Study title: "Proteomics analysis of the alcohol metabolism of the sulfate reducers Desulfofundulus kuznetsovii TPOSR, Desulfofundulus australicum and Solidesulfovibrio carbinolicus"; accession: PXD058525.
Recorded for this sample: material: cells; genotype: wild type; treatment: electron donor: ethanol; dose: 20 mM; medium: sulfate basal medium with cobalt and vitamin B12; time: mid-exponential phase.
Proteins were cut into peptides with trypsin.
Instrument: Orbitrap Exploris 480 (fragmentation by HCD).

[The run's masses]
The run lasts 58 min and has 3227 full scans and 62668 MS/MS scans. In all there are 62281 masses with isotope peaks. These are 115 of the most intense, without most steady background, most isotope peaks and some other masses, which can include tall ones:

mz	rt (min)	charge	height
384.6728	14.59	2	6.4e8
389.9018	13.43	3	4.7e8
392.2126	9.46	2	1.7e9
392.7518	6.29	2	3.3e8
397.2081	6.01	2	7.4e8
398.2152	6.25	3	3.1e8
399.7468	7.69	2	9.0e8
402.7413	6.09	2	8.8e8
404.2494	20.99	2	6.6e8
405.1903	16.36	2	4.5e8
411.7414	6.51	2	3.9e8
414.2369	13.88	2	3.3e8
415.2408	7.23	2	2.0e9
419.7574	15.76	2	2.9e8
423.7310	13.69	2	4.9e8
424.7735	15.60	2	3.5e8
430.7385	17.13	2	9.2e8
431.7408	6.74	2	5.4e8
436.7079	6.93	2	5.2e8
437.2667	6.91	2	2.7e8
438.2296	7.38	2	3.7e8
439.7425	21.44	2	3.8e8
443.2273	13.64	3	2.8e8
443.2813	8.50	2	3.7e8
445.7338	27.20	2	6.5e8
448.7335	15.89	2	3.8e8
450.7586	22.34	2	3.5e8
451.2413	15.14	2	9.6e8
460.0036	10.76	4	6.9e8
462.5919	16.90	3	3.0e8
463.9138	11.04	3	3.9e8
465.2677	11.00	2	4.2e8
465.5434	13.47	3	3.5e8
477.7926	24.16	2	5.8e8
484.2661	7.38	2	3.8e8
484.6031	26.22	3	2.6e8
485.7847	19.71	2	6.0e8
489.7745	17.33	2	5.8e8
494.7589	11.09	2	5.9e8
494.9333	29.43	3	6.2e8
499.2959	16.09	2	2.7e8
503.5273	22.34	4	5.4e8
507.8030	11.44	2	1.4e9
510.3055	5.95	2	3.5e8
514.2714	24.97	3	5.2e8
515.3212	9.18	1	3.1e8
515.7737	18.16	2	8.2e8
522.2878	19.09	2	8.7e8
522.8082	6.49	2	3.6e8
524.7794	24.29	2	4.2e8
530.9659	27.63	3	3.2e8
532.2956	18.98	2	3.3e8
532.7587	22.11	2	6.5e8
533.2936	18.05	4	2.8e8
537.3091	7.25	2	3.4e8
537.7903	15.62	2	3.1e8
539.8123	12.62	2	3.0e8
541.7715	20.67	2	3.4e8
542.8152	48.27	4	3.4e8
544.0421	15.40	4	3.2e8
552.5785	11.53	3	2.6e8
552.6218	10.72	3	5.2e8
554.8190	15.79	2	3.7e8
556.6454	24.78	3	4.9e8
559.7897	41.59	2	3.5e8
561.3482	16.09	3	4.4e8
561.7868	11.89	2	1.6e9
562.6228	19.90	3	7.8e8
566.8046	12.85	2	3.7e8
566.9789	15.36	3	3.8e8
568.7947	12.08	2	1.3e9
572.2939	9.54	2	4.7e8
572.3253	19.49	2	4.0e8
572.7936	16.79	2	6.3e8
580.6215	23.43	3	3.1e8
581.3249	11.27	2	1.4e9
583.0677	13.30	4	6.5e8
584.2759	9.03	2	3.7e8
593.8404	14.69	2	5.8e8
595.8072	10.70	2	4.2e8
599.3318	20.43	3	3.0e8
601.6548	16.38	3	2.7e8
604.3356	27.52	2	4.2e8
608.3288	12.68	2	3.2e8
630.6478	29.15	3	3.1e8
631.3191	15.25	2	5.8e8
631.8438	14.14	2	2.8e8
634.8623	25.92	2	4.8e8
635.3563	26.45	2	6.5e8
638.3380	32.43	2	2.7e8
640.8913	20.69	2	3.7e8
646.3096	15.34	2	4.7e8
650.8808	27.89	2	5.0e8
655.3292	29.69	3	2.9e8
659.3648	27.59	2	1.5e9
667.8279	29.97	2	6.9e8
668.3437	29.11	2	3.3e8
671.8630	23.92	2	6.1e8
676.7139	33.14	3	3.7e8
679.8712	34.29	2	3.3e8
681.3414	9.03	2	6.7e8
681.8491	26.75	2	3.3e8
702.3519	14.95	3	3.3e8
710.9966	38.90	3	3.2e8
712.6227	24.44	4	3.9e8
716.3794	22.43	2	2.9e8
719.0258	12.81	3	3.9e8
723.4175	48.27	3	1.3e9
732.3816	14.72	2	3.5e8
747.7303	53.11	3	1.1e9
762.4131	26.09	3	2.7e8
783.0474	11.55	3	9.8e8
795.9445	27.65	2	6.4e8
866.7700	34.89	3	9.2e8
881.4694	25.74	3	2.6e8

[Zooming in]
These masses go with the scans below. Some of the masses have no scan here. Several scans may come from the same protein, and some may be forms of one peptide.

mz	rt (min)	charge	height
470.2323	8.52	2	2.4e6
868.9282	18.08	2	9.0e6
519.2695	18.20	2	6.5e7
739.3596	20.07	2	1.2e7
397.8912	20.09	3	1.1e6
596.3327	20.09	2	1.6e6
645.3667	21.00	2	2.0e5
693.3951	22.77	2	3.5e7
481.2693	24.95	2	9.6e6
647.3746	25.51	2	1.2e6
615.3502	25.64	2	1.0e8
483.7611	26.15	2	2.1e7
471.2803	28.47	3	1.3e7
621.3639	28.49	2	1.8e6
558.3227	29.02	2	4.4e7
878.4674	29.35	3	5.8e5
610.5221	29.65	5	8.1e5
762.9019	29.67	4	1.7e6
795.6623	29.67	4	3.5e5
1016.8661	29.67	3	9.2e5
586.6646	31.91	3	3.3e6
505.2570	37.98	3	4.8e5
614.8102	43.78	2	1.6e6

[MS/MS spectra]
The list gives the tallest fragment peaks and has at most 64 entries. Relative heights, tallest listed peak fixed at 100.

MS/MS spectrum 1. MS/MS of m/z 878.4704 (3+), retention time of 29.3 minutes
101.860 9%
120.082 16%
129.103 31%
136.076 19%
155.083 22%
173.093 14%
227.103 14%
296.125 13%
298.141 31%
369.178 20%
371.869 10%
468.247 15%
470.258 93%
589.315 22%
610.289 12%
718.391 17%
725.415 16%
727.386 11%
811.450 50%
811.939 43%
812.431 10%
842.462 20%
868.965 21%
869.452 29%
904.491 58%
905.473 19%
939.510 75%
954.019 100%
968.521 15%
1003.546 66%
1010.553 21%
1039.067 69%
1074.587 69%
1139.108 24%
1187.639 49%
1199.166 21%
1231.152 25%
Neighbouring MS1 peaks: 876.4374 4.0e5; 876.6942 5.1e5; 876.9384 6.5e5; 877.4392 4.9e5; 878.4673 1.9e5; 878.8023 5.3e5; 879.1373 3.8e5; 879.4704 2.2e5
Marked peaks: [(589.315, "y5"), (842.462, "y8 +PGV"), (939.510, "y9 +P"), (470.258, "y9++"), (1010.553, "y10 +A"), (725.415, "y14++"), (811.450, "y16++ +GD"), (868.965, "y17++ +D"), (904.491, "y18++ +A"), (954.019, "y19++ +V"), (1003.546, "y20++ +V"), (1039.067, "y21++ +A"), (1074.587, "y22++ +A"), (1139.108, "y23++ +E"), (1187.639, "y24++ +P"), (1231.152, "y25++ +S"), (173.093, "b2 +AT"), (812.431, "b17++"), (155.083, "b2-H2O"), (610.289, "b7-H2O"), (227.103, "internal PE"), (298.141, "internal PEA"), (369.178, "internal PEAA"), (468.247, "internal PEAAV"), (136.076, "immonium Y")]
Sequences that fit:
1) ATSPEAAVVADGDRVALAPPGVPGPYR 0.99

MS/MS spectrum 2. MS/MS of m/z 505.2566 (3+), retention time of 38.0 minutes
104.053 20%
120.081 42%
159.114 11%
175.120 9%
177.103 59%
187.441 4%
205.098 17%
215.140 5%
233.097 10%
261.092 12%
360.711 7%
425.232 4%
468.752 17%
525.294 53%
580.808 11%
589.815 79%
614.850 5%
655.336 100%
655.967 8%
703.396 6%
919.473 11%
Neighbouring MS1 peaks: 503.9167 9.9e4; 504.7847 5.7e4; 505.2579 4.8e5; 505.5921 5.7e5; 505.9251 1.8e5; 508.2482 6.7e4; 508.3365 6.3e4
Marked peaks: [(175.120, "y1 +R"), (360.711, "y5++"), (425.232, "y6++ +E"), (468.752, "y7++ +S"), (525.294, "y8++ +L"), (589.815, "y9++ +E"), (655.336, "y10++ +M"), (205.098, "b2 +GF"), (703.396, "y5-NH3"), (919.473, "y7-NH3"), (580.808, "y9-H2O++"), (177.103, "a2"), (233.097, "internal ME-CO"), (261.092, "internal ME"), (104.053, "immonium M"), (120.081, "immonium F")]
Sequences that fit:
1) GFMELSELFRER 0.99

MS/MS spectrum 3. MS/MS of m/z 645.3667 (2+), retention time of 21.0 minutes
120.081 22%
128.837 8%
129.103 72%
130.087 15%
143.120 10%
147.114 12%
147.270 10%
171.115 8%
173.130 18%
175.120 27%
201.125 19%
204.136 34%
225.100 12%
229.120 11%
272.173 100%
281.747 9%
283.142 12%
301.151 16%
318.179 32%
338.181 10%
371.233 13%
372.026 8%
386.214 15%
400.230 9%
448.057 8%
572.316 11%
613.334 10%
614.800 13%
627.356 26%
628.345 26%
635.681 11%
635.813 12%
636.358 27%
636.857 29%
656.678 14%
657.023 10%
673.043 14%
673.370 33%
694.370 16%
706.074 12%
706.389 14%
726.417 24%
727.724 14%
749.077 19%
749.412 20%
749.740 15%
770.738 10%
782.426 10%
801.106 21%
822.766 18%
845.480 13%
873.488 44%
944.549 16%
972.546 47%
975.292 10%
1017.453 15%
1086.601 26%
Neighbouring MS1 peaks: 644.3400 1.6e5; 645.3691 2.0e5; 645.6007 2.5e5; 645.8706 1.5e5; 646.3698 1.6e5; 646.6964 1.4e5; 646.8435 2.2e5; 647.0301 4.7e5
Marked peaks: [(147.114, "y1 +K"), (204.136, "y2 +G"), (318.179, "y3 +N"), (613.334, "b5"), (726.417, "b6 +I"), (873.488, "b7 +F"), (1086.601, "b9 +VN"), (572.316, "b10++ +G"), (129.103, "y1-H2O"), (130.087, "y1-NH3"), (301.151, "y3-NH3"), (636.358, "precursor-H2O++"), (636.857, "precursor-NH3++"), (120.081, "immonium F")]
Sequences that fit:
1) ERVEVIFVNGK 0.95

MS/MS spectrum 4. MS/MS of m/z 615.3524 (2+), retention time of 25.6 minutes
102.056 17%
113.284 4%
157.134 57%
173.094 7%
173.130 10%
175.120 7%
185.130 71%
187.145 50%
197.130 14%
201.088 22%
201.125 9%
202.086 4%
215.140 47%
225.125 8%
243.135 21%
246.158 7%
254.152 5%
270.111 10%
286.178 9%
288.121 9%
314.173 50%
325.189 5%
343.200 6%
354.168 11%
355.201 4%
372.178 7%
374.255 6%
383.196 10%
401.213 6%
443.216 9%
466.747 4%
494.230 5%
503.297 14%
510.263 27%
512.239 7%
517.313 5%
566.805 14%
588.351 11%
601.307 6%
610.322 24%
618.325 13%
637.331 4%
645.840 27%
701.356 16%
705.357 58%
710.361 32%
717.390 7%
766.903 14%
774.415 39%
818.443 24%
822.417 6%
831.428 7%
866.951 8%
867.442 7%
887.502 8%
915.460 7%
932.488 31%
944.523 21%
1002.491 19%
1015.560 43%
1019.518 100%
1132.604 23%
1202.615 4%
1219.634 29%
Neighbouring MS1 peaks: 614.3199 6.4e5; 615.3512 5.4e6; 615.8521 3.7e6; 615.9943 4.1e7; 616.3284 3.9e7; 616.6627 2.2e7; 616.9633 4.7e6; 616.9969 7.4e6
Marked peaks: [(175.120, "y1 +R"), (517.313, "y5"), (588.351, "y6 +A"), (717.390, "y7 +E"), (774.415, "y8 +G"), (887.502, "y9 +L"), (944.523, "y10 +G"), (1015.560, "y11 +A"), (215.140, "b2 +TI"), (286.178, "b3 +A"), (343.200, "b4 +G"), (197.130, "b2-H2O"), (325.189, "b4-H2O"), (187.145, "a2"), (102.056, "immonium E")]
Sequences that fit:
1) TIAGLGEAAALSR 0.99
Further peaks fit a co-eluting peptide: LAEIEASISNLSDEKAR (3+, m/z 615.99): b2 185.130, y2 246.158, b3 314.173, y3 374.255, y4 503.297, y5 618.325, y6 705.357, y7 818.443, y8 932.488, y9 1019.518, y10 1132.604, y11 1219.634

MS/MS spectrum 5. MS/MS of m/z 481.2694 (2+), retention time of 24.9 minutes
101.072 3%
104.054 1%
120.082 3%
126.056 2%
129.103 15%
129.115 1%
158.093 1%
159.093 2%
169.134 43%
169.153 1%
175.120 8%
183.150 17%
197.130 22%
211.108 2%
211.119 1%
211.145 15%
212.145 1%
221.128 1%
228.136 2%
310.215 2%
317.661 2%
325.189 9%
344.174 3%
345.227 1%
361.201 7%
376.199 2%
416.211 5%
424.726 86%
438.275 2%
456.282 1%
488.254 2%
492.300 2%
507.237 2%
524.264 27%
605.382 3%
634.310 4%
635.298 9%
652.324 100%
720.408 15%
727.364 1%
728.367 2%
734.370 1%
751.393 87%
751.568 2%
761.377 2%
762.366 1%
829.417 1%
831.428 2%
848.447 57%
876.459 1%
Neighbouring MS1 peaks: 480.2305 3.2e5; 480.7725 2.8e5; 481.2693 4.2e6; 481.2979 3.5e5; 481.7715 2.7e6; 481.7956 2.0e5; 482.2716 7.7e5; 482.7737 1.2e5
Marked peaks: [(175.120, "y1 +R"), (361.201, "y2 +W"), (524.264, "y3 +Y"), (652.324, "y4 +Q"), (751.393, "y5 +V"), (376.199, "y5++"), (848.447, "y6 +P"), (424.726, "y6++"), (211.145, "b2 +LP"), (310.215, "b3 +V"), (438.275, "b4 +Q"), (158.093, "y1-NH3"), (344.174, "y2-NH3"), (507.237, "y3-NH3"), (634.310, "y4-H2O"), (635.298, "y4-NH3"), (734.370, "y5-NH3"), (831.428, "y6-NH3"), (416.211, "y6-NH3++"), (183.150, "a2"), (169.134, "internal PV-CO"), (197.130, "internal PV"), (228.136, "internal VQ"), (325.189, "internal PVQ"), (488.254, "internal PVQY"), (101.072, "immonium Q"), (129.115, "immonium R"), (159.093, "immonium W")]
Sequences that fit:
1) LPVQYWR 0.99

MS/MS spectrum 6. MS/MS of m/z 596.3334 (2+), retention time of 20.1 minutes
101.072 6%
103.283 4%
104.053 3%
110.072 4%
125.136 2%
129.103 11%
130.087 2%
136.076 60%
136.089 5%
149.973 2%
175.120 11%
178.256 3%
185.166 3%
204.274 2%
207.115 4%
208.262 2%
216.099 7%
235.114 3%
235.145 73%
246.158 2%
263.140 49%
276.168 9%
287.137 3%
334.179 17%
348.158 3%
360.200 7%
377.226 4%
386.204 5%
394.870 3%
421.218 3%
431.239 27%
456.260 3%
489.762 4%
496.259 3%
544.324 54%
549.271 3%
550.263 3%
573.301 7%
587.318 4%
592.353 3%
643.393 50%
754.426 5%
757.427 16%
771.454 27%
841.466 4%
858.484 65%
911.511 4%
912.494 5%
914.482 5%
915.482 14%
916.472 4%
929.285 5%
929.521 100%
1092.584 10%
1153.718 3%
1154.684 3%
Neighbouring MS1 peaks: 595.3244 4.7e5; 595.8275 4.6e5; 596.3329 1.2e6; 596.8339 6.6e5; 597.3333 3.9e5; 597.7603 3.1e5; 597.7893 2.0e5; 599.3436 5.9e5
Marked peaks: [(175.120, "y1 +R"), (246.158, "y2 +A"), (360.200, "y3 +N"), (431.239, "y4 +A"), (544.324, "y5 +L"), (643.393, "y6 +V"), (771.454, "y7 +Q"), (858.484, "y8 +S"), (929.521, "y9 +A"), (1092.584, "y10 +Y"), (263.140, "b2 +VY"), (334.179, "b3 +A"), (549.271, "b5 +SQ"), (754.426, "y7-NH3"), (841.466, "y8-NH3"), (911.511, "y9-H2O"), (912.494, "y9-NH3"), (456.260, "y9-H2O++"), (235.145, "a2"), (216.099, "internal SQ"), (287.137, "internal ASQ"), (386.204, "internal ASQV"), (101.072, "immonium Q"), (136.076, "immonium Y")]
Sequences that fit:
1) VYASQVLANAR 0.99

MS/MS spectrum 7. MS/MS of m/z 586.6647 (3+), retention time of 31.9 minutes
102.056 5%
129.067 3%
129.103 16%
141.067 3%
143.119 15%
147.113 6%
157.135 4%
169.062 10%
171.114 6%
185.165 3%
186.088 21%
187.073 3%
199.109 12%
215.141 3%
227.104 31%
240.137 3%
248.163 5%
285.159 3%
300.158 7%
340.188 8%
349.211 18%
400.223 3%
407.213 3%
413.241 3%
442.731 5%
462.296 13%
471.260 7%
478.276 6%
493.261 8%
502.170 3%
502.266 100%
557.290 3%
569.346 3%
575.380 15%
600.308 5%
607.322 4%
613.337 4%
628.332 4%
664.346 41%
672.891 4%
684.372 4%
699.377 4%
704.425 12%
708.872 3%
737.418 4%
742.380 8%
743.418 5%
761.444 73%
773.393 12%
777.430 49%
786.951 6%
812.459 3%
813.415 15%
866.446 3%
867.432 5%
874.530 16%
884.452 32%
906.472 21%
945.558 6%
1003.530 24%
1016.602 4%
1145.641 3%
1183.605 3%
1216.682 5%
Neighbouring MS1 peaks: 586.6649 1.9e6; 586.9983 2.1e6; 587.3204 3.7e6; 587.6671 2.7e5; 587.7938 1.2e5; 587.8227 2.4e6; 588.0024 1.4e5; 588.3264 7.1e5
Marked peaks: [(147.113, "y1 +K"), (248.163, "y2 +T"), (349.211, "y3 +T"), (462.296, "y4 +I"), (575.380, "y5 +I"), (704.425, "y6 +E"), (761.444, "y7 +G"), (874.530, "y8 +L"), (945.558, "y9 +A"), (1016.602, "y10 +A"), (1145.641, "y11 +E"), (1216.682, "y12 +A"), (672.891, "y13++ +K"), (737.418, "y14++ +E"), (786.951, "y15++ +V"), (186.088, "b2 +GQ"), (285.159, "b3 +V"), (613.337, "b6 +EKA"), (742.380, "b7 +E"), (813.415, "b8 +A"), (407.213, "b8++"), (884.452, "b9 +A"), (442.731, "b9++"), (1183.605, "b12 +LGE"), (129.103, "y1-H2O"), (169.062, "b2-NH3"), (866.446, "b9-H2O"), (867.432, "b9-NH3"), (187.073, "internal GE"), (215.141, "internal IT"), (300.158, "internal LGE"), (400.223, "internal KAEA"), (413.241, "internal LGEI"), (102.056, "immonium E")]
Sequences that fit:
1) GQVEKAEAALGEIITTK 0.99
Further peaks fit a co-eluting peptide: GIPEIGEFVGR (2+, m/z 587.32): b2 171.114, y5 607.322, y6 664.346, y7 777.430, y8 906.472, y9 1003.530

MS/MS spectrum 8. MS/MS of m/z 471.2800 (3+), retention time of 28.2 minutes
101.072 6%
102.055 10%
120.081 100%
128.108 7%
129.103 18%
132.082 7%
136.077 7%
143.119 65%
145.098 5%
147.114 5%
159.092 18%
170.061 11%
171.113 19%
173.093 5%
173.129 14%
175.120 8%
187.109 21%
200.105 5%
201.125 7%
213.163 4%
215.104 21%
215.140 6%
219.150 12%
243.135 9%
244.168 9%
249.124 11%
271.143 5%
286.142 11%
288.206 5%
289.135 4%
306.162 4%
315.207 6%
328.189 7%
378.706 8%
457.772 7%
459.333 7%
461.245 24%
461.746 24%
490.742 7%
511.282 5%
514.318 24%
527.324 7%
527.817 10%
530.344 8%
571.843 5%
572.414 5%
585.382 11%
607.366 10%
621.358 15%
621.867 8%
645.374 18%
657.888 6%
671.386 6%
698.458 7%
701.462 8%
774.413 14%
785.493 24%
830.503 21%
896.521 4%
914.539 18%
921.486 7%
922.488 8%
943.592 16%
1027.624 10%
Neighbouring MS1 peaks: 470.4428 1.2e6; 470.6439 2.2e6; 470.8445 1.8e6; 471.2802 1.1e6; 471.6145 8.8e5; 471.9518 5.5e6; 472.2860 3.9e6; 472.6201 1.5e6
Marked peaks: [(147.114, "y1 +K"), (244.168, "y2 +P"), (315.207, "y3 +A"), (585.382, "y6 +AAK"), (698.458, "y7 +L"), (785.493, "y8 +S"), (914.539, "y9 +E"), (457.772, "y9++"), (1027.624, "y10 +L"), (514.318, "y10++"), (621.358, "y12++ +DV"), (171.113, "b2 +AV"), (286.142, "b3 +D"), (129.103, "y1-H2O"), (896.521, "y9-H2O"), (143.119, "a2"), (328.189, "internal DVL"), (102.055, "immonium E")]
Sequences that fit:
1) AVDVLESLAAKAPK 0.99
Further peaks fit a co-eluting peptide: VTAAQIEEIAKLK (3+, m/z 471.95): b2 201.125, y4 459.333, y5 572.414, y6 701.462, y7 830.503, y8 943.592

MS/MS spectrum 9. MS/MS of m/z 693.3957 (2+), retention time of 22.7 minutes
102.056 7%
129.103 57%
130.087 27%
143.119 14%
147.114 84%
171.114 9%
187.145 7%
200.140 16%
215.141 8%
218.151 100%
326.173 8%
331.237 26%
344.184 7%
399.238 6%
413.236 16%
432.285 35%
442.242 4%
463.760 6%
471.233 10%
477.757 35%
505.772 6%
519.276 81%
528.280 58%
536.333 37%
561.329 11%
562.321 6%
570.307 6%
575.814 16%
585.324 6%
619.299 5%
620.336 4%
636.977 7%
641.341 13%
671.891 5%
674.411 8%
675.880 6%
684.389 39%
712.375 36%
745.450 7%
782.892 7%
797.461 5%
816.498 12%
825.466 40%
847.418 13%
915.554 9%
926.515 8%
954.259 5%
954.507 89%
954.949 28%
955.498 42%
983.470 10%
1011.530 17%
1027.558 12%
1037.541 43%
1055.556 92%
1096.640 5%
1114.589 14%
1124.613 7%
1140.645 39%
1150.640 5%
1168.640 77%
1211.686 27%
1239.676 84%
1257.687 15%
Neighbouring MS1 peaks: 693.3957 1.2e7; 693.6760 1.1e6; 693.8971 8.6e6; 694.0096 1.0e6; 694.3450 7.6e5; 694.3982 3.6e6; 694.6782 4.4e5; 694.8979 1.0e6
Marked peaks: [(147.114, "y1 +K"), (218.151, "y2 +A"), (331.237, "y3 +L"), (432.285, "y4 +T"), (561.329, "y5 +E"), (674.411, "y6 +L"), (745.450, "y7 +A"), (915.554, "y9 +VA"), (536.333, "y10++ +R"), (471.233, "b5"), (570.307, "b6 +V"), (641.341, "b7 +A"), (712.375, "b8 +A"), (825.466, "b9 +L"), (413.236, "b9++"), (954.507, "b10 +E"), (477.757, "b10++"), (1055.556, "b11 +T"), (528.280, "b11++"), (1168.640, "b12 +L"), (1239.676, "b13 +A"), (620.336, "b13++"), (129.103, "y1-H2O"), (130.087, "y1-NH3"), (200.140, "y2-H2O"), (1037.541, "b11-H2O"), (519.276, "b11-H2O++"), (1150.640, "b12-H2O"), (575.814, "b12-H2O++"), (926.515, "a10"), (1027.558, "a11"), (1140.645, "a12"), (1211.686, "a13"), (684.389, "precursor-H2O++"), (143.119, "internal VA-CO"), (171.114, "internal VA"), (187.145, "internal TL-CO"), (215.141, "internal TL"), (326.173, "internal LET-H2O"), (344.184, "internal LET"), (442.242, "internal ADRV"), (102.056, "immonium E")]
Sequences that fit:
1) AGADRVAALETLAK 0.99

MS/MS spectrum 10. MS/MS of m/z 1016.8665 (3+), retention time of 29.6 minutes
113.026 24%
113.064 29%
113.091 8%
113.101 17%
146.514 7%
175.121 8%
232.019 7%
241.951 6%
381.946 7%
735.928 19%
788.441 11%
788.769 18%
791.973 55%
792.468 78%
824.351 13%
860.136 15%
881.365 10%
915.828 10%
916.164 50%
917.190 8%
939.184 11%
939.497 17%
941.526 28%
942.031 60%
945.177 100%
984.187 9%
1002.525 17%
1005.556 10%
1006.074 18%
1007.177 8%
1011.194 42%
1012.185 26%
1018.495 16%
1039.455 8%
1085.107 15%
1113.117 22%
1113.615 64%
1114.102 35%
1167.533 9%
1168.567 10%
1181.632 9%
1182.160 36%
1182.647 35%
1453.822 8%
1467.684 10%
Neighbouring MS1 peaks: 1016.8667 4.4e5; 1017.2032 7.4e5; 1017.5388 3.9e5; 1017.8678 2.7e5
Marked peaks: [(175.121, "y1 +R"), (791.973, "y13++"), (941.526, "y16++ +PSD"), (1005.556, "y17++ +K"), (1113.117, "y20++ +GSA"), (1181.632, "y21++ +H"), (915.828, "y25+++"), (824.351, "b8"), (881.365, "b9 +G"), (1039.455, "b11 +SA"), (1167.533, "b12 +K"), (1011.194, "precursor-NH3+++"), (792.468, "y13++ iso1"), (942.031, "y16++ iso1")]
Sequences that fit:
1) TDSPASQHGSAKPSDIPAALRLPVQYWR 0.90

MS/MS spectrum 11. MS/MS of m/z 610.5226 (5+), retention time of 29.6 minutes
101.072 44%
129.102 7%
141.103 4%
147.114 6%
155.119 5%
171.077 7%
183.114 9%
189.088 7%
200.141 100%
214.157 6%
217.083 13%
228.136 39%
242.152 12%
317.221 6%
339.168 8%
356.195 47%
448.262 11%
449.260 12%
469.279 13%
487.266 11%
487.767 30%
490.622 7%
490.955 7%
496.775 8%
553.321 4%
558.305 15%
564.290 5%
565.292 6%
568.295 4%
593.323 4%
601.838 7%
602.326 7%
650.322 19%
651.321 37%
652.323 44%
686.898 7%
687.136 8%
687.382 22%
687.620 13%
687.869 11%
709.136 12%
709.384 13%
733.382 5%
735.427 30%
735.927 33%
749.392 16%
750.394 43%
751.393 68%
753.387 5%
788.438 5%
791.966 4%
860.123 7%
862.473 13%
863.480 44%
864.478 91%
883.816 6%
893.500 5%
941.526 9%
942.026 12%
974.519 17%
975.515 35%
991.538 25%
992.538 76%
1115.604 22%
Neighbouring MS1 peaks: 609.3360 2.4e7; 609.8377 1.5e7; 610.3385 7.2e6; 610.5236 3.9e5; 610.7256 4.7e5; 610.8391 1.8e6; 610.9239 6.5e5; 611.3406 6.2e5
Marked peaks: [(652.323, "y4"), (751.393, "y5 +V"), (686.898, "y11++"), (735.427, "y12++ +P"), (490.622, "y12+++"), (791.966, "y13++ +I"), (941.526, "y16++ +PSD"), (217.083, "b2 +TD"), (189.088, "a2"), (101.072, "immonium Q"), (490.955, "y12+++ iso1"), (735.927, "y12++ iso1"), (942.026, "y16++ iso1")]
Sequences that fit:
1) TDSPASQHGSAKPSDIPAALRLPVQYWR 0.90
Further peaks fit a co-eluting peptide: NLQLVSDMGLK (2+, m/z 609.34): y1 147.114, b2 228.136, y3 317.221, b3 356.195, y4 448.262, b4 469.279, y6 650.322, y7 749.392, y8 862.473

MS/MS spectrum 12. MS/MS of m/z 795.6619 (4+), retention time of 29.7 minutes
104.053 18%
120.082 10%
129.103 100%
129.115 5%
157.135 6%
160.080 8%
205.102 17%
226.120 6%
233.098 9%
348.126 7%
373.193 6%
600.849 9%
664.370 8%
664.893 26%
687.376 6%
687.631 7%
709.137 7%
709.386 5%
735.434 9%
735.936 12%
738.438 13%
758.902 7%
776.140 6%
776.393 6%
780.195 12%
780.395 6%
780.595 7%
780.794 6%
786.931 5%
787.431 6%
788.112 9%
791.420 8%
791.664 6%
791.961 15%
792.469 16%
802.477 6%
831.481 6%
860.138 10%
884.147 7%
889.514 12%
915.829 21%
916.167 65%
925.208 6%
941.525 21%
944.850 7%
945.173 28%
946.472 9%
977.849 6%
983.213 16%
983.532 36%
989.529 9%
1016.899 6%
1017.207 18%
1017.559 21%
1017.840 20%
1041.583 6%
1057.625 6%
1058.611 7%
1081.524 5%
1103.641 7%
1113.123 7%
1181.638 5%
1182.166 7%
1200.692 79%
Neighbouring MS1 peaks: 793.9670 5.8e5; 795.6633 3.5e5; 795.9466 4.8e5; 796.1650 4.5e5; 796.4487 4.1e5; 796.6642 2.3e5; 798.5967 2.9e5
Against scan 10, the neutral mass is about 131.04 Da heavier. The peaks in common include scan 10's y13++, y16++, y20++, y21++ and y25+++.
Marked peaks: [(735.434, "y12++"), (791.961, "y13++ +I"), (941.525, "y16++ +PSD"), (1113.123, "y20++"), (1181.638, "y21++ +H"), (788.112, "y21+++"), (915.829, "y25+++"), (944.850, "y26+++ +S"), (233.098, "b2 +MT"), (348.126, "b3 +D"), (205.102, "a2"), (791.420, "precursor-NH3++++"), (104.053, "immonium M"), (129.115, "immonium R"), (735.936, "y12++ iso1"), (791.664, "precursor-NH3++++ iso1"), (792.469, "y13++ iso1"), (916.167, "y25+++ iso1")]
Sequences that fit:
1) MTDSPASQHGSAKPSDIPAALRLPVQYWR 0.90

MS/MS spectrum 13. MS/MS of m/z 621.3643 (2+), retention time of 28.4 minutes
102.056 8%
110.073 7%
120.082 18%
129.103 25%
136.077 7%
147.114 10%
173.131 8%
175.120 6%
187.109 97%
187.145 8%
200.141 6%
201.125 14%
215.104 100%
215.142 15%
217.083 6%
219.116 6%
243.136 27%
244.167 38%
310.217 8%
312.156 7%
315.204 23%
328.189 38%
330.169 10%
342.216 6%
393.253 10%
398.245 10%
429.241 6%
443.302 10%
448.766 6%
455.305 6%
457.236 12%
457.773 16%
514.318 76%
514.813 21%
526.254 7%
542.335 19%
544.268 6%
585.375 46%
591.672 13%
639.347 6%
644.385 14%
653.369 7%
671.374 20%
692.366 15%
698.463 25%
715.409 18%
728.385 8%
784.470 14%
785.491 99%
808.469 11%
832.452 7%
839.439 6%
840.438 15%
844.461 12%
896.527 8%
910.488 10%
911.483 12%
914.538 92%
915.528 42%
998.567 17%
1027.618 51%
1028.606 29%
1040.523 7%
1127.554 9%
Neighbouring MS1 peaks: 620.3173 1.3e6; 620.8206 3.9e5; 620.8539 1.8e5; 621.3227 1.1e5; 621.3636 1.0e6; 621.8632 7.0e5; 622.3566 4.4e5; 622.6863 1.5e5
Against scan 8, this peptide measures about 170.10 Da lighter. The two peak together, so the shorter may have broken off the longer in the ion source. The peaks in common include that scan's y3, y6, y7, y8, y9, y9++, y10 and y10++.
Marked peaks: [(147.114, "y1 +K"), (244.167, "y2 +P"), (315.204, "y3 +A"), (443.302, "y4 +K"), (585.375, "y6 +AA"), (698.463, "y7 +L"), (785.491, "y8 +S"), (393.253, "y8++"), (914.538, "y9 +E"), (457.773, "y9++"), (1027.618, "y10 +L"), (514.318, "y10++"), (215.104, "b2 +DV"), (328.189, "b3 +L"), (457.236, "b4 +E"), (544.268, "b5 +S"), (728.385, "b7 +LA"), (998.567, "b10 +AKA"), (129.103, "y1-H2O"), (896.527, "y9-H2O"), (448.766, "y9-H2O++"), (526.254, "b5-H2O"), (639.347, "b6-H2O"), (910.488, "b9-NH3"), (187.109, "a2"), (173.131, "internal SL-CO"), (200.141, "internal AK"), (201.125, "internal SL"), (215.142, "internal LE-CO"), (217.083, "internal ES"), (243.136, "internal LE"), (312.156, "internal LES-H2O"), (330.169, "internal LES"), (342.216, "internal AAKA"), (102.056, "immonium E")]
Sequences that fit:
1) DVLESLAAKAPK 0.99

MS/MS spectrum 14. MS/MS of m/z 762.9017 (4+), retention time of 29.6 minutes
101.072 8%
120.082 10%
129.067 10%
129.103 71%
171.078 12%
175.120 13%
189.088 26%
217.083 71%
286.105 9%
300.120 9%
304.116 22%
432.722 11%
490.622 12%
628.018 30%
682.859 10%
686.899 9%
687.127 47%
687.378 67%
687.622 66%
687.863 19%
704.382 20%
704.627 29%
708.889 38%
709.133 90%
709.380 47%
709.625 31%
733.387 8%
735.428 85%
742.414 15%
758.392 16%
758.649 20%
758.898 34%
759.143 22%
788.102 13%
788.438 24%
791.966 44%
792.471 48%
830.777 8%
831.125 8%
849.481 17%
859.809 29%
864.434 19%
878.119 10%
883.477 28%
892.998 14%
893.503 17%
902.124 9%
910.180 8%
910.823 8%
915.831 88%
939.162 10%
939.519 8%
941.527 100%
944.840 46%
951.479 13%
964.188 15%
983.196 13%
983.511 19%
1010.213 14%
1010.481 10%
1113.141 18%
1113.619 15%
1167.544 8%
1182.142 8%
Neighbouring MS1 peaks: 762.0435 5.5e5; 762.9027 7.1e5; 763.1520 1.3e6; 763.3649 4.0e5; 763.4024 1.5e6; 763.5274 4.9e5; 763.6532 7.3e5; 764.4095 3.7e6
Same neutral mass as scan 10, in a different charge state and at about the same time. The peaks in common include scan 10's b12, y1, y13++, y16++ and y25+++.
Marked peaks: [(175.120, "y1 +R"), (686.899, "y11++"), (735.428, "y12++ +P"), (490.622, "y12+++"), (791.966, "y13++ +I"), (849.481, "y14++ +D"), (892.998, "y15++ +S"), (941.527, "y16++ +P"), (628.018, "y16+++"), (742.414, "y20+++"), (788.102, "y21+++ +H"), (883.477, "y24+++ +ASQ"), (915.831, "y25+++ +P"), (687.127, "y25++++"), (944.840, "y26+++ +S"), (217.083, "b2 +TD"), (304.116, "b3 +S"), (1167.544, "b12"), (286.105, "b3-H2O"), (189.088, "a2"), (758.392, "precursor-H2O++++"), (758.649, "precursor-NH3++++"), (300.120, "internal DSP"), (101.072, "immonium Q"), (687.378, "y25++++ iso1"), (758.898, "precursor-NH3++++ iso1"), (759.143, "precursor-NH3++++ iso2"), (788.438, "y21+++ iso1"), (792.471, "y13++ iso1"), (893.503, "y15++ iso1")]
Sequences that fit:
1) TDSPASQHGSAKPSDIPAALRLPVQYWR 0.99

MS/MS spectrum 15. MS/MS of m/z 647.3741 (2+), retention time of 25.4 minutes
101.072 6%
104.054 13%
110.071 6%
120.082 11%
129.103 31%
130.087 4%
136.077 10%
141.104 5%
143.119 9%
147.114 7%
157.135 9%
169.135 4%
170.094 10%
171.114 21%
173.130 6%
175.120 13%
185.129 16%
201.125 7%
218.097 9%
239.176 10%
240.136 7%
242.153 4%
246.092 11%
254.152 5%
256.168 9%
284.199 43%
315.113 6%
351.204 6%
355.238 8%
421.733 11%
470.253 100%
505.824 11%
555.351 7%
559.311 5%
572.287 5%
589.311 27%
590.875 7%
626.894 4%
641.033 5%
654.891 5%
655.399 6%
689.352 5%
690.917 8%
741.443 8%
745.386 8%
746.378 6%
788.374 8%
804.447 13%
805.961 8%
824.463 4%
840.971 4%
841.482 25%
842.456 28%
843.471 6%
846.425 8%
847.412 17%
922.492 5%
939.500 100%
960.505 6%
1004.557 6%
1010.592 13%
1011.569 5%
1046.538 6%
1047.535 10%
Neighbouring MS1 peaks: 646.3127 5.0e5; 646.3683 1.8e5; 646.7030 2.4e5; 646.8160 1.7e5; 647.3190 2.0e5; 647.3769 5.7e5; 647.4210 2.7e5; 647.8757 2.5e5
Against scan 1, this peptide measures about 1339.66 Da lighter. Shared peaks include scan 1's y5, y8, y9 and y9++.
Marked peaks: [(175.120, "y1 +R"), (589.311, "y5"), (842.456, "y8 +PGV"), (421.733, "y8++"), (939.500, "y9 +P"), (470.253, "y9++"), (171.114, "b2 +VA"), (284.199, "b3 +L"), (355.238, "b4 +A"), (572.287, "y5-NH3"), (922.492, "y9-NH3"), (841.482, "b10-H2O"), (143.119, "a2"), (157.135, "internal AL-CO"), (185.129, "internal AL"), (254.152, "internal PGV"), (256.168, "internal ALA"), (351.204, "internal PPGV"), (136.077, "immonium Y")]
Sequences that fit:
1) VALAPPGVPGPYR 0.99

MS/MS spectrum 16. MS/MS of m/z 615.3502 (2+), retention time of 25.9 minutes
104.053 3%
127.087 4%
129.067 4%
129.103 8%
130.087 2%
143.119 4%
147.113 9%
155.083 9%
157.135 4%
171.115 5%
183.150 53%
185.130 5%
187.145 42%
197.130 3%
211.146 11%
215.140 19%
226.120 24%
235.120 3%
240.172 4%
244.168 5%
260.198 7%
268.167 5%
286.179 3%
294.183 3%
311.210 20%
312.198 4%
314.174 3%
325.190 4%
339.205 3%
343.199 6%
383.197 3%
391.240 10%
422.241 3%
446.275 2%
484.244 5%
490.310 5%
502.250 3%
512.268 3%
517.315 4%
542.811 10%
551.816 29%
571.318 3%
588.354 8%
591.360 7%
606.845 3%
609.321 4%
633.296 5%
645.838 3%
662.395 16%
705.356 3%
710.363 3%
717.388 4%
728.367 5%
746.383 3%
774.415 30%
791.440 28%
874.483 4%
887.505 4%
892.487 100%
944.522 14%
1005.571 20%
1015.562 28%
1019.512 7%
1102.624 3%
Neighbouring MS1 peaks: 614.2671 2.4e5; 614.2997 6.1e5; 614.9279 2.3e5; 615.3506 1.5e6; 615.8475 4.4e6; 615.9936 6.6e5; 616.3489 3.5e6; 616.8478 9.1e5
The same precursor as scan 4 and at about the same time. Shared peaks include scan 4's b4, y5, y6, y7, y8, y9, y10 and y11.
Marked peaks: [(446.275, "y4"), (517.315, "y5 +A"), (588.354, "y6 +A"), (717.388, "y7 +E"), (774.415, "y8 +G"), (887.505, "y9 +L"), (944.522, "y10 +G"), (1015.562, "y11 +A"), (215.140, "b2 +TI"), (286.179, "b3 +A"), (343.199, "b4 +G"), (571.318, "y6-NH3"), (197.130, "b2-H2O"), (268.167, "b3-H2O"), (325.190, "b4-H2O"), (187.145, "a2"), (606.845, "precursor-NH3++")]
Sequences that fit:
1) TIAGLGEAAALSR 0.99

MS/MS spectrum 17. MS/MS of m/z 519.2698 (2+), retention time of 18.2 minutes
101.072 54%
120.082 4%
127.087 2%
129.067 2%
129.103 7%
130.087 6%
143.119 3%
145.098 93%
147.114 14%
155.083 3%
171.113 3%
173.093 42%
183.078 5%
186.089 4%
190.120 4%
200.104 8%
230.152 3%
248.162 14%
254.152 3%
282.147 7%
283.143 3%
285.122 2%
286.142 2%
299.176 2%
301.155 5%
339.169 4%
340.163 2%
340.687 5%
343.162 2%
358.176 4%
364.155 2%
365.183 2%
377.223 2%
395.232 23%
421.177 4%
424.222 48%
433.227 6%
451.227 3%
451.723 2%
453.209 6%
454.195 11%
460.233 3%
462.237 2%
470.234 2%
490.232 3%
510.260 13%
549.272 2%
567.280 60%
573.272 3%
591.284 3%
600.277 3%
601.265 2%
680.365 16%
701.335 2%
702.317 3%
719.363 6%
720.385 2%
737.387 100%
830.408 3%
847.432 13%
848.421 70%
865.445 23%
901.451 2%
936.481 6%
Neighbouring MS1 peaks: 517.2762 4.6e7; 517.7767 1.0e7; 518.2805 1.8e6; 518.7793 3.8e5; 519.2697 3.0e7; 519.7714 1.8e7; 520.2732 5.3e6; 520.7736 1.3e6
Marked peaks: [(147.114, "y1 +K"), (248.162, "y2 +T"), (395.232, "y3 +F"), (510.260, "y4 +D"), (567.280, "y5 +G"), (680.365, "y6 +L"), (340.687, "y6++"), (737.387, "y7 +G"), (865.445, "y8 +Q"), (433.227, "y8++"), (936.481, "y9 +A"), (173.093, "b2 +TA"), (301.155, "b3 +Q"), (358.176, "b4 +G"), (129.103, "y1-H2O"), (130.087, "y1-NH3"), (230.152, "y2-H2O"), (377.223, "y3-H2O"), (549.272, "y5-H2O"), (847.432, "y8-H2O"), (848.421, "y8-NH3"), (424.222, "y8-H2O++"), (460.233, "y9-NH3++"), (155.083, "b2-H2O"), (283.143, "b3-H2O"), (340.163, "b4-H2O"), (145.098, "a2"), (143.119, "internal GL-CO"), (171.113, "internal GL"), (186.089, "internal QG"), (200.104, "internal AQ"), (286.142, "internal LGD"), (299.176, "internal QGL"), (343.162, "internal GLGD"), (364.155, "internal DFT"), (421.177, "internal GDFT"), (101.072, "immonium Q"), (120.082, "immonium F")]
Sequences that fit:
1) TAQGLGDFTK 0.99

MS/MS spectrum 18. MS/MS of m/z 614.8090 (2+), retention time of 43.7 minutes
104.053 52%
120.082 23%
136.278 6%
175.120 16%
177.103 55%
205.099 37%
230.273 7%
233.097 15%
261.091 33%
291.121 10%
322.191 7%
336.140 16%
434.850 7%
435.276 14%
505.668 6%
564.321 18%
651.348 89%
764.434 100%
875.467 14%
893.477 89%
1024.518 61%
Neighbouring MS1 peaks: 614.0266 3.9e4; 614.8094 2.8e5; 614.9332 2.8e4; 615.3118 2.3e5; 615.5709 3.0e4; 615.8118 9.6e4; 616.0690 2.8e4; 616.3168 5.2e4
Marked peaks: [(175.120, "y1 +R"), (322.191, "y2 +F"), (435.276, "y3 +L"), (564.321, "y4 +E"), (651.348, "y5 +S"), (764.434, "y6 +L"), (893.477, "y7 +E"), (1024.518, "y8 +M"), (205.099, "b2 +GF"), (336.140, "b3 +M"), (875.467, "y7-H2O"), (177.103, "a2"), (233.097, "internal ME-CO"), (261.091, "internal ME"), (104.053, "immonium M"), (120.082, "immonium F")]
Sequences that fit:
1) GFMELSELFR 0.99

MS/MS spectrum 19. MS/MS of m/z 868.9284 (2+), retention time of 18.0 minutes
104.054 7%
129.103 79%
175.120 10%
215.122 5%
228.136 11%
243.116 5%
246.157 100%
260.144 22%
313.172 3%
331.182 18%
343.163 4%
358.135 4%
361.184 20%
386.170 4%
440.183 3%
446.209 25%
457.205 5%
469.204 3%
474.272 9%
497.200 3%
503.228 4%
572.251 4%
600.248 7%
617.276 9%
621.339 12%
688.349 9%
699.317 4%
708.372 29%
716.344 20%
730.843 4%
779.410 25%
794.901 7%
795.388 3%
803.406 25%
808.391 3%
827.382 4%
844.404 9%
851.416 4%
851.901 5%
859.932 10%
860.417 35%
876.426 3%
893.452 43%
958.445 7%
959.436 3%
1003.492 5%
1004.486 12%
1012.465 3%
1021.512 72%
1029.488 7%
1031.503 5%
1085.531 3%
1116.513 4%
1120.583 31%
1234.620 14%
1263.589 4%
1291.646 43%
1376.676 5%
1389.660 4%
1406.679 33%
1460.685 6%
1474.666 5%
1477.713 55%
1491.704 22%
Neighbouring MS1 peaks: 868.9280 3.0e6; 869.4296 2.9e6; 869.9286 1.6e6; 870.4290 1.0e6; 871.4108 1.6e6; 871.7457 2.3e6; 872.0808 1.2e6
Marked peaks: [(175.120, "y1 +R"), (246.157, "y2 +A"), (361.184, "y3 +D"), (474.272, "y4 +I"), (621.339, "y5 +F"), (708.372, "y6 +S"), (779.410, "y7 +A"), (893.452, "y8 +N"), (1021.512, "y9 +Q"), (1120.583, "y10 +V"), (1234.620, "y11 +N"), (1291.646, "y12 +G"), (1406.679, "y13 +D"), (1477.713, "y14 +A"), (803.406, "y15++ +K"), (260.144, "b2 +MK"), (331.182, "b3 +A"), (446.209, "b4 +D"), (503.228, "b5 +G"), (617.276, "b6 +N"), (716.344, "b7 +V"), (844.404, "b8 +Q"), (958.445, "b9 +N"), (1029.488, "b10 +A"), (1116.513, "b11 +S"), (1263.589, "b12 +F"), (1376.676, "b13 +I"), (1491.704, "b14 +D"), (876.426, "y8-NH3"), (1003.492, "y9-H2O"), (1004.486, "y9-NH3"), (1389.660, "y13-NH3"), (1460.685, "y14-NH3"), (730.843, "y14-NH3++"), (794.901, "y15-NH3++"), (243.116, "b2-NH3"), (313.172, "b3-H2O"), (600.248, "b6-NH3"), (699.317, "b7-NH3"), (827.382, "b8-NH3"), (1012.465, "b10-NH3"), (1474.666, "b14-NH3"), (688.349, "a7"), (860.417, "precursor-NH3++"), (228.136, "internal VQ"), (358.135, "internal ADGN"), (386.170, "internal DGNV"), (104.054, "immonium M")]
Sequences that fit:
1) MKADGNVQNASFIDAR 0.99

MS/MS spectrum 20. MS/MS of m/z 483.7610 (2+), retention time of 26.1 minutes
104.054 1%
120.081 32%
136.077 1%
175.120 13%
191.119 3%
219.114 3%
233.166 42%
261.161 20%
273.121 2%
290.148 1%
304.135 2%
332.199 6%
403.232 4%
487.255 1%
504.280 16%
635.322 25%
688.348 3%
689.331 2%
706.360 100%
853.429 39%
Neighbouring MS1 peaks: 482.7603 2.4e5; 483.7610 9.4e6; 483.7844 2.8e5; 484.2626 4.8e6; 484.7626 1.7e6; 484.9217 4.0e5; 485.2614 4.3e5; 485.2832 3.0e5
Marked peaks: [(175.120, "y1 +R"), (290.148, "y2 +D"), (403.232, "y3 +I"), (504.280, "y4 +T"), (635.322, "y5 +M"), (706.360, "y6 +A"), (853.429, "y7 +F"), (261.161, "b2 +IF"), (332.199, "b3 +A"), (273.121, "y2-NH3"), (487.255, "y4-NH3"), (688.348, "y6-H2O"), (689.331, "y6-NH3"), (233.166, "a2"), (191.119, "internal FA-CO"), (219.114, "internal FA"), (304.135, "internal AMT"), (104.054, "immonium M"), (120.081, "immonium F")]
Sequences that fit:
1) IFAMTIDR 0.99

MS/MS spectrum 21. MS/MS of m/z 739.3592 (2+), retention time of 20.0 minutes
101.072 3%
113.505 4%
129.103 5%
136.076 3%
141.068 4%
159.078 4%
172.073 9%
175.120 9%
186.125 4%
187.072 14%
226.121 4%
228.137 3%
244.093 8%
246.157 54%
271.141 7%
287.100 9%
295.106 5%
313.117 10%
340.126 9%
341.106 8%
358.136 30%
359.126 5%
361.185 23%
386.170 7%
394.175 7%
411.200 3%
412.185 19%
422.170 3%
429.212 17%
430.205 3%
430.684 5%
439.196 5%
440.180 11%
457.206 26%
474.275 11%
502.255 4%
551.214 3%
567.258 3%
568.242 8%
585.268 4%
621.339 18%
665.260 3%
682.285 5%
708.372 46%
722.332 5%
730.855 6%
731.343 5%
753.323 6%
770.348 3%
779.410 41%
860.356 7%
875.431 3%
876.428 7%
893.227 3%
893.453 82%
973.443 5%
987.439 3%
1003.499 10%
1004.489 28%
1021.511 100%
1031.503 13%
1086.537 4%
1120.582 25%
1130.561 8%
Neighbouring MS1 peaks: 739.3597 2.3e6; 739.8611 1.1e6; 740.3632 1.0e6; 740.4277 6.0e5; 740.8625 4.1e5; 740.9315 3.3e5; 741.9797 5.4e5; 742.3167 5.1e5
Compared with scan 19, this peptide measures about 259.14 Da lighter. Recurring here: that scan's y3, y4, y5, y6, y7, y8, y9 and y10. Moved by the same mass: scan 19's b4 to 187.072 (b2 here), b5 to 244.093 (b3 here), b6 to 358.136 (b4 here), b7 to 457.206 (b5 here), b8 to 585.268 (b6 here).
Marked peaks: [(175.120, "y1 +R"), (246.157, "y2 +A"), (361.185, "y3 +D"), (474.275, "y4 +I"), (621.339, "y5 +F"), (708.372, "y6 +S"), (779.410, "y7 +A"), (893.453, "y8 +N"), (1021.511, "y9 +Q"), (1120.582, "y10 +V"), (187.072, "b2 +AD"), (244.093, "b3 +G"), (358.136, "b4 +N"), (457.206, "b5 +V"), (585.268, "b6 +Q"), (770.348, "b8 +NA"), (876.428, "y8-NH3"), (1003.499, "y9-H2O"), (1004.489, "y9-NH3"), (502.255, "y9-H2O++"), (340.126, "b4-H2O"), (439.196, "b5-H2O"), (440.180, "b5-NH3"), (567.258, "b6-H2O"), (568.242, "b6-NH3"), (682.285, "b7-NH3"), (753.323, "b8-NH3"), (159.078, "a2"), (429.212, "a5"), (172.073, "internal GN"), (228.137, "internal VQ"), (271.141, "internal GNV"), (287.100, "internal DGN"), (386.170, "internal DGNV"), (101.072, "immonium Q")]
Sequences that fit:
1) ADGNVQNASFIDAR 0.99

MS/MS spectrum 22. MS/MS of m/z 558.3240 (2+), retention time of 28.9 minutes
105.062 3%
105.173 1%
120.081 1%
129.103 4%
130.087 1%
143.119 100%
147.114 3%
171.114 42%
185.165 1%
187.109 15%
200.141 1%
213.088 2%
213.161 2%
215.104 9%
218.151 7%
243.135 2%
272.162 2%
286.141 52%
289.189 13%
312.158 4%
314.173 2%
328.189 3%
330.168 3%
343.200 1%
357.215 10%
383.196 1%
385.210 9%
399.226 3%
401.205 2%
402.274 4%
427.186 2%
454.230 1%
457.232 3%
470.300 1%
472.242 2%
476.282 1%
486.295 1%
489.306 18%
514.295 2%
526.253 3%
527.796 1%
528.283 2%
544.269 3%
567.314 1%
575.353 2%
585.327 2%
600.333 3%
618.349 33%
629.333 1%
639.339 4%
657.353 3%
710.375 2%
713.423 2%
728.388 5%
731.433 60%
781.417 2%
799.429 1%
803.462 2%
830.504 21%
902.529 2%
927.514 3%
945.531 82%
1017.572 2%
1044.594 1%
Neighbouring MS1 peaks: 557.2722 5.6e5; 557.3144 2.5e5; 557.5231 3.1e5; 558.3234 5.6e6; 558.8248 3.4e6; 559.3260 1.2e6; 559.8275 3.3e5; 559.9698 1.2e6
Relative to scan 8, the neutral mass is about 296.18 Da lighter. The peaks in common include that scan's b2, b3 and y1. Shifted by that mass: that scan's y7 to 402.274 (y4 here), y8 to 489.306 (y5 here), y9 to 618.349 (y6 here), y10 to 731.433 (y7 here).
Marked peaks: [(147.114, "y1 +K"), (218.151, "y2 +A"), (289.189, "y3 +A"), (402.274, "y4 +L"), (489.306, "y5 +S"), (618.349, "y6 +E"), (731.433, "y7 +L"), (830.504, "y8 +V"), (945.531, "y9 +D"), (1044.594, "y10 +V"), (171.114, "b2 +AV"), (286.141, "b3 +D"), (385.210, "b4 +V"), (129.103, "y1-H2O"), (130.087, "y1-NH3"), (200.141, "y2-H2O"), (272.162, "y3-NH3"), (600.333, "y6-H2O"), (713.423, "y7-H2O"), (357.215, "y7-H2O++"), (927.514, "y9-H2O"), (514.295, "y10-NH3++"), (143.119, "a2"), (185.165, "internal VL-CO"), (187.109, "internal VD-CO"), (213.161, "internal VL"), (215.104, "internal VD"), (243.135, "internal LE"), (312.158, "internal LES-H2O"), (314.173, "internal VDV"), (328.189, "internal DVL"), (330.168, "internal LES"), (343.200, "internal SLAA"), (401.205, "internal ESLA"), (457.232, "internal DVLE")]
Sequences that fit:
1) AVDVLESLAAK 0.99

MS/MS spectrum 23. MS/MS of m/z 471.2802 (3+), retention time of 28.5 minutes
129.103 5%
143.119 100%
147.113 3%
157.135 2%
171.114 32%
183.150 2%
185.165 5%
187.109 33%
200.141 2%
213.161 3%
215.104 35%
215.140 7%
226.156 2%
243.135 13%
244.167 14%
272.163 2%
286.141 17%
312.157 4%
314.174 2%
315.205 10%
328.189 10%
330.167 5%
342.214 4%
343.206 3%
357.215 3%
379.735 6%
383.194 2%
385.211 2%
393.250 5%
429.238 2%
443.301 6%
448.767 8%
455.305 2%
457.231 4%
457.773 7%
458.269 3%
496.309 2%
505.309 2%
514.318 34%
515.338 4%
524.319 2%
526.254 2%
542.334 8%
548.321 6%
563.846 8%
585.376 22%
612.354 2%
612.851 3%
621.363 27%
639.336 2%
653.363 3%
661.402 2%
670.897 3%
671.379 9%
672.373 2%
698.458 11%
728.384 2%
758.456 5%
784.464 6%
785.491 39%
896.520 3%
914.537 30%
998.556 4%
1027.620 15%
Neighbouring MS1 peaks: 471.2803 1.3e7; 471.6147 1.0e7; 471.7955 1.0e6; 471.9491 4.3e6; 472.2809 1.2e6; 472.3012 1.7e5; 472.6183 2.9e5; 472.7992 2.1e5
Same precursor as scan 8 and at about the same time. Shared peaks include that scan's y6, y7, y8, y9, y9++, y10, y10++ and y12++.
Marked peaks: [(147.113, "y1 +K"), (244.167, "y2 +P"), (315.205, "y3 +A"), (443.301, "y4 +K"), (585.376, "y6 +AA"), (698.458, "y7 +L"), (785.491, "y8 +S"), (393.250, "y8++"), (914.537, "y9 +E"), (457.773, "y9++"), (1027.620, "y10 +L"), (514.318, "y10++"), (563.846, "y11++ +V"), (621.363, "y12++ +D"), (670.897, "y13++ +V"), (171.114, "b2 +AV"), (286.141, "b3 +D"), (385.211, "b4 +V"), (129.103, "y1-H2O"), (226.156, "y2-H2O"), (896.520, "y9-H2O"), (448.767, "y9-H2O++"), (505.309, "y10-H2O++"), (612.354, "y12-H2O++"), (612.851, "y12-NH3++"), (143.119, "a2"), (357.215, "a4"), (185.165, "internal VL-CO"), (187.109, "internal VD-CO"), (200.141, "internal AK"), (213.161, "internal VL"), (215.104, "internal VD"), (215.140, "internal LE-CO"), (243.135, "internal LE"), (272.163, "internal SLA"), (312.157, "internal LES-H2O"), (314.174, "internal VDV"), (328.189, "internal DVL"), (330.167, "internal LES"), (342.214, "internal AAKA"), (429.238, "internal VLES"), (457.231, "internal DVLE")]
Sequences that fit:
1) AVDVLESLAAKAPK 0.99

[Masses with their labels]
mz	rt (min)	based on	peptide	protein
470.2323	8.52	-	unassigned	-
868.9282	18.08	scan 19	MKADGNVQNASFIDAR	Ancillary SecYEG translocon subunit/Cell division coordinator CpoB TPR domain-containing protein (A0A4P6HLB0)
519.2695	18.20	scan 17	TAQGLGDFTK	Ancillary SecYEG translocon subunit/Cell division coordinator CpoB TPR domain-containing protein (A0A4P6HLB0)
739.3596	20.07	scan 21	ADGNVQNASFIDAR	Ancillary SecYEG translocon subunit/Cell division coordinator CpoB TPR domain-containing protein (A0A4P6HLB0)
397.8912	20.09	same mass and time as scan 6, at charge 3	VYASQVLANAR	glyA
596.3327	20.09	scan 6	VYASQVLANAR	glyA
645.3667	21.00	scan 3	ERVEVIFVNGK	Thiamine S protein (A0A4P6HFC4)
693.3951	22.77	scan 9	AGADRVAALETLAK	Ancillary SecYEG translocon subunit/Cell division coordinator CpoB TPR domain-containing protein (A0A4P6HLB0)
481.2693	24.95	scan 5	LPVQYWR	Ancillary SecYEG translocon subunit/Cell division coordinator CpoB TPR domain-containing protein (A0A4P6HLB0)
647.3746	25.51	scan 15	VALAPPGVPGPYR	Thiamine S protein (A0A4P6HFC4)
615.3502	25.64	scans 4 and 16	TIAGLGEAAALSR	Ancillary SecYEG translocon subunit/Cell division coordinator CpoB TPR domain-containing protein (A0A4P6HLB0)
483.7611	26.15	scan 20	IFAMTIDR	Ancillary SecYEG translocon subunit/Cell division coordinator CpoB TPR domain-containing protein (A0A4P6HLB0)
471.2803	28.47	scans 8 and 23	AVDVLESLAAKAPK	Ancillary SecYEG translocon subunit/Cell division coordinator CpoB TPR domain-containing protein (A0A4P6HLB0)
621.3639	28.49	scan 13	DVLESLAAKAPK	Ancillary SecYEG translocon subunit/Cell division coordinator CpoB TPR domain-containing protein (A0A4P6HLB0)
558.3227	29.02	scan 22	AVDVLESLAAK	Ancillary SecYEG translocon subunit/Cell division coordinator CpoB TPR domain-containing protein (A0A4P6HLB0)
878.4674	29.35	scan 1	ATSPEAAVVADGDRVALAPPGVPGPYR	Thiamine S protein (A0A4P6HFC4)
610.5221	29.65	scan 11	TDSPASQHGSAKPSDIPAALRLPVQYWR	Ancillary SecYEG translocon subunit/Cell division coordinator CpoB TPR domain-containing protein (A0A4P6HLB0)
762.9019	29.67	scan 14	TDSPASQHGSAKPSDIPAALRLPVQYWR	Ancillary SecYEG translocon subunit/Cell division coordinator CpoB TPR domain-containing protein (A0A4P6HLB0)
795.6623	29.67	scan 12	MTDSPASQHGSAKPSDIPAALRLPVQYWR	Ancillary SecYEG translocon subunit/Cell division coordinator CpoB TPR domain-containing protein (A0A4P6HLB0)
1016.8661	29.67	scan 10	TDSPASQHGSAKPSDIPAALRLPVQYWR	Ancillary SecYEG translocon subunit/Cell division coordinator CpoB TPR domain-containing protein (A0A4P6HLB0)
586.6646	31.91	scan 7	GQVEKAEAALGEIITTK	Ancillary SecYEG translocon subunit/Cell division coordinator CpoB TPR domain-containing protein (A0A4P6HLB0)
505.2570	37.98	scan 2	GFMELSELFRER	Thiamine S protein (A0A4P6HFC4)
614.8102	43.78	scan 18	GFMELSELFR	Thiamine S protein (A0A4P6HFC4)

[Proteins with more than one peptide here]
- Scans 1, 2, 3, 15 and 18: 5 peptides of Thiamine S protein (C3Y92_00785, A0A4P6HFC4, Solidesulfovibrio carbinolicus). These scans cover residues 9-20 and 48-85 of its 94 residues.
- Scans 4, 5, 7, 8, 9, 10, 11, 12, 13, 14, 16, 17, 19, 20, 21, 22 and 23: 13 peptides of Ancillary SecYEG translocon subunit/Cell division coordinator CpoB TPR domain-containing protein (C3Y92_12335, A0A4P6HLB0, Solidesulfovibrio carbinolicus). These scans cover residues 1-29, 54-84, 101-110, 128-140, 147-168 and 190-205 of its 221 residues.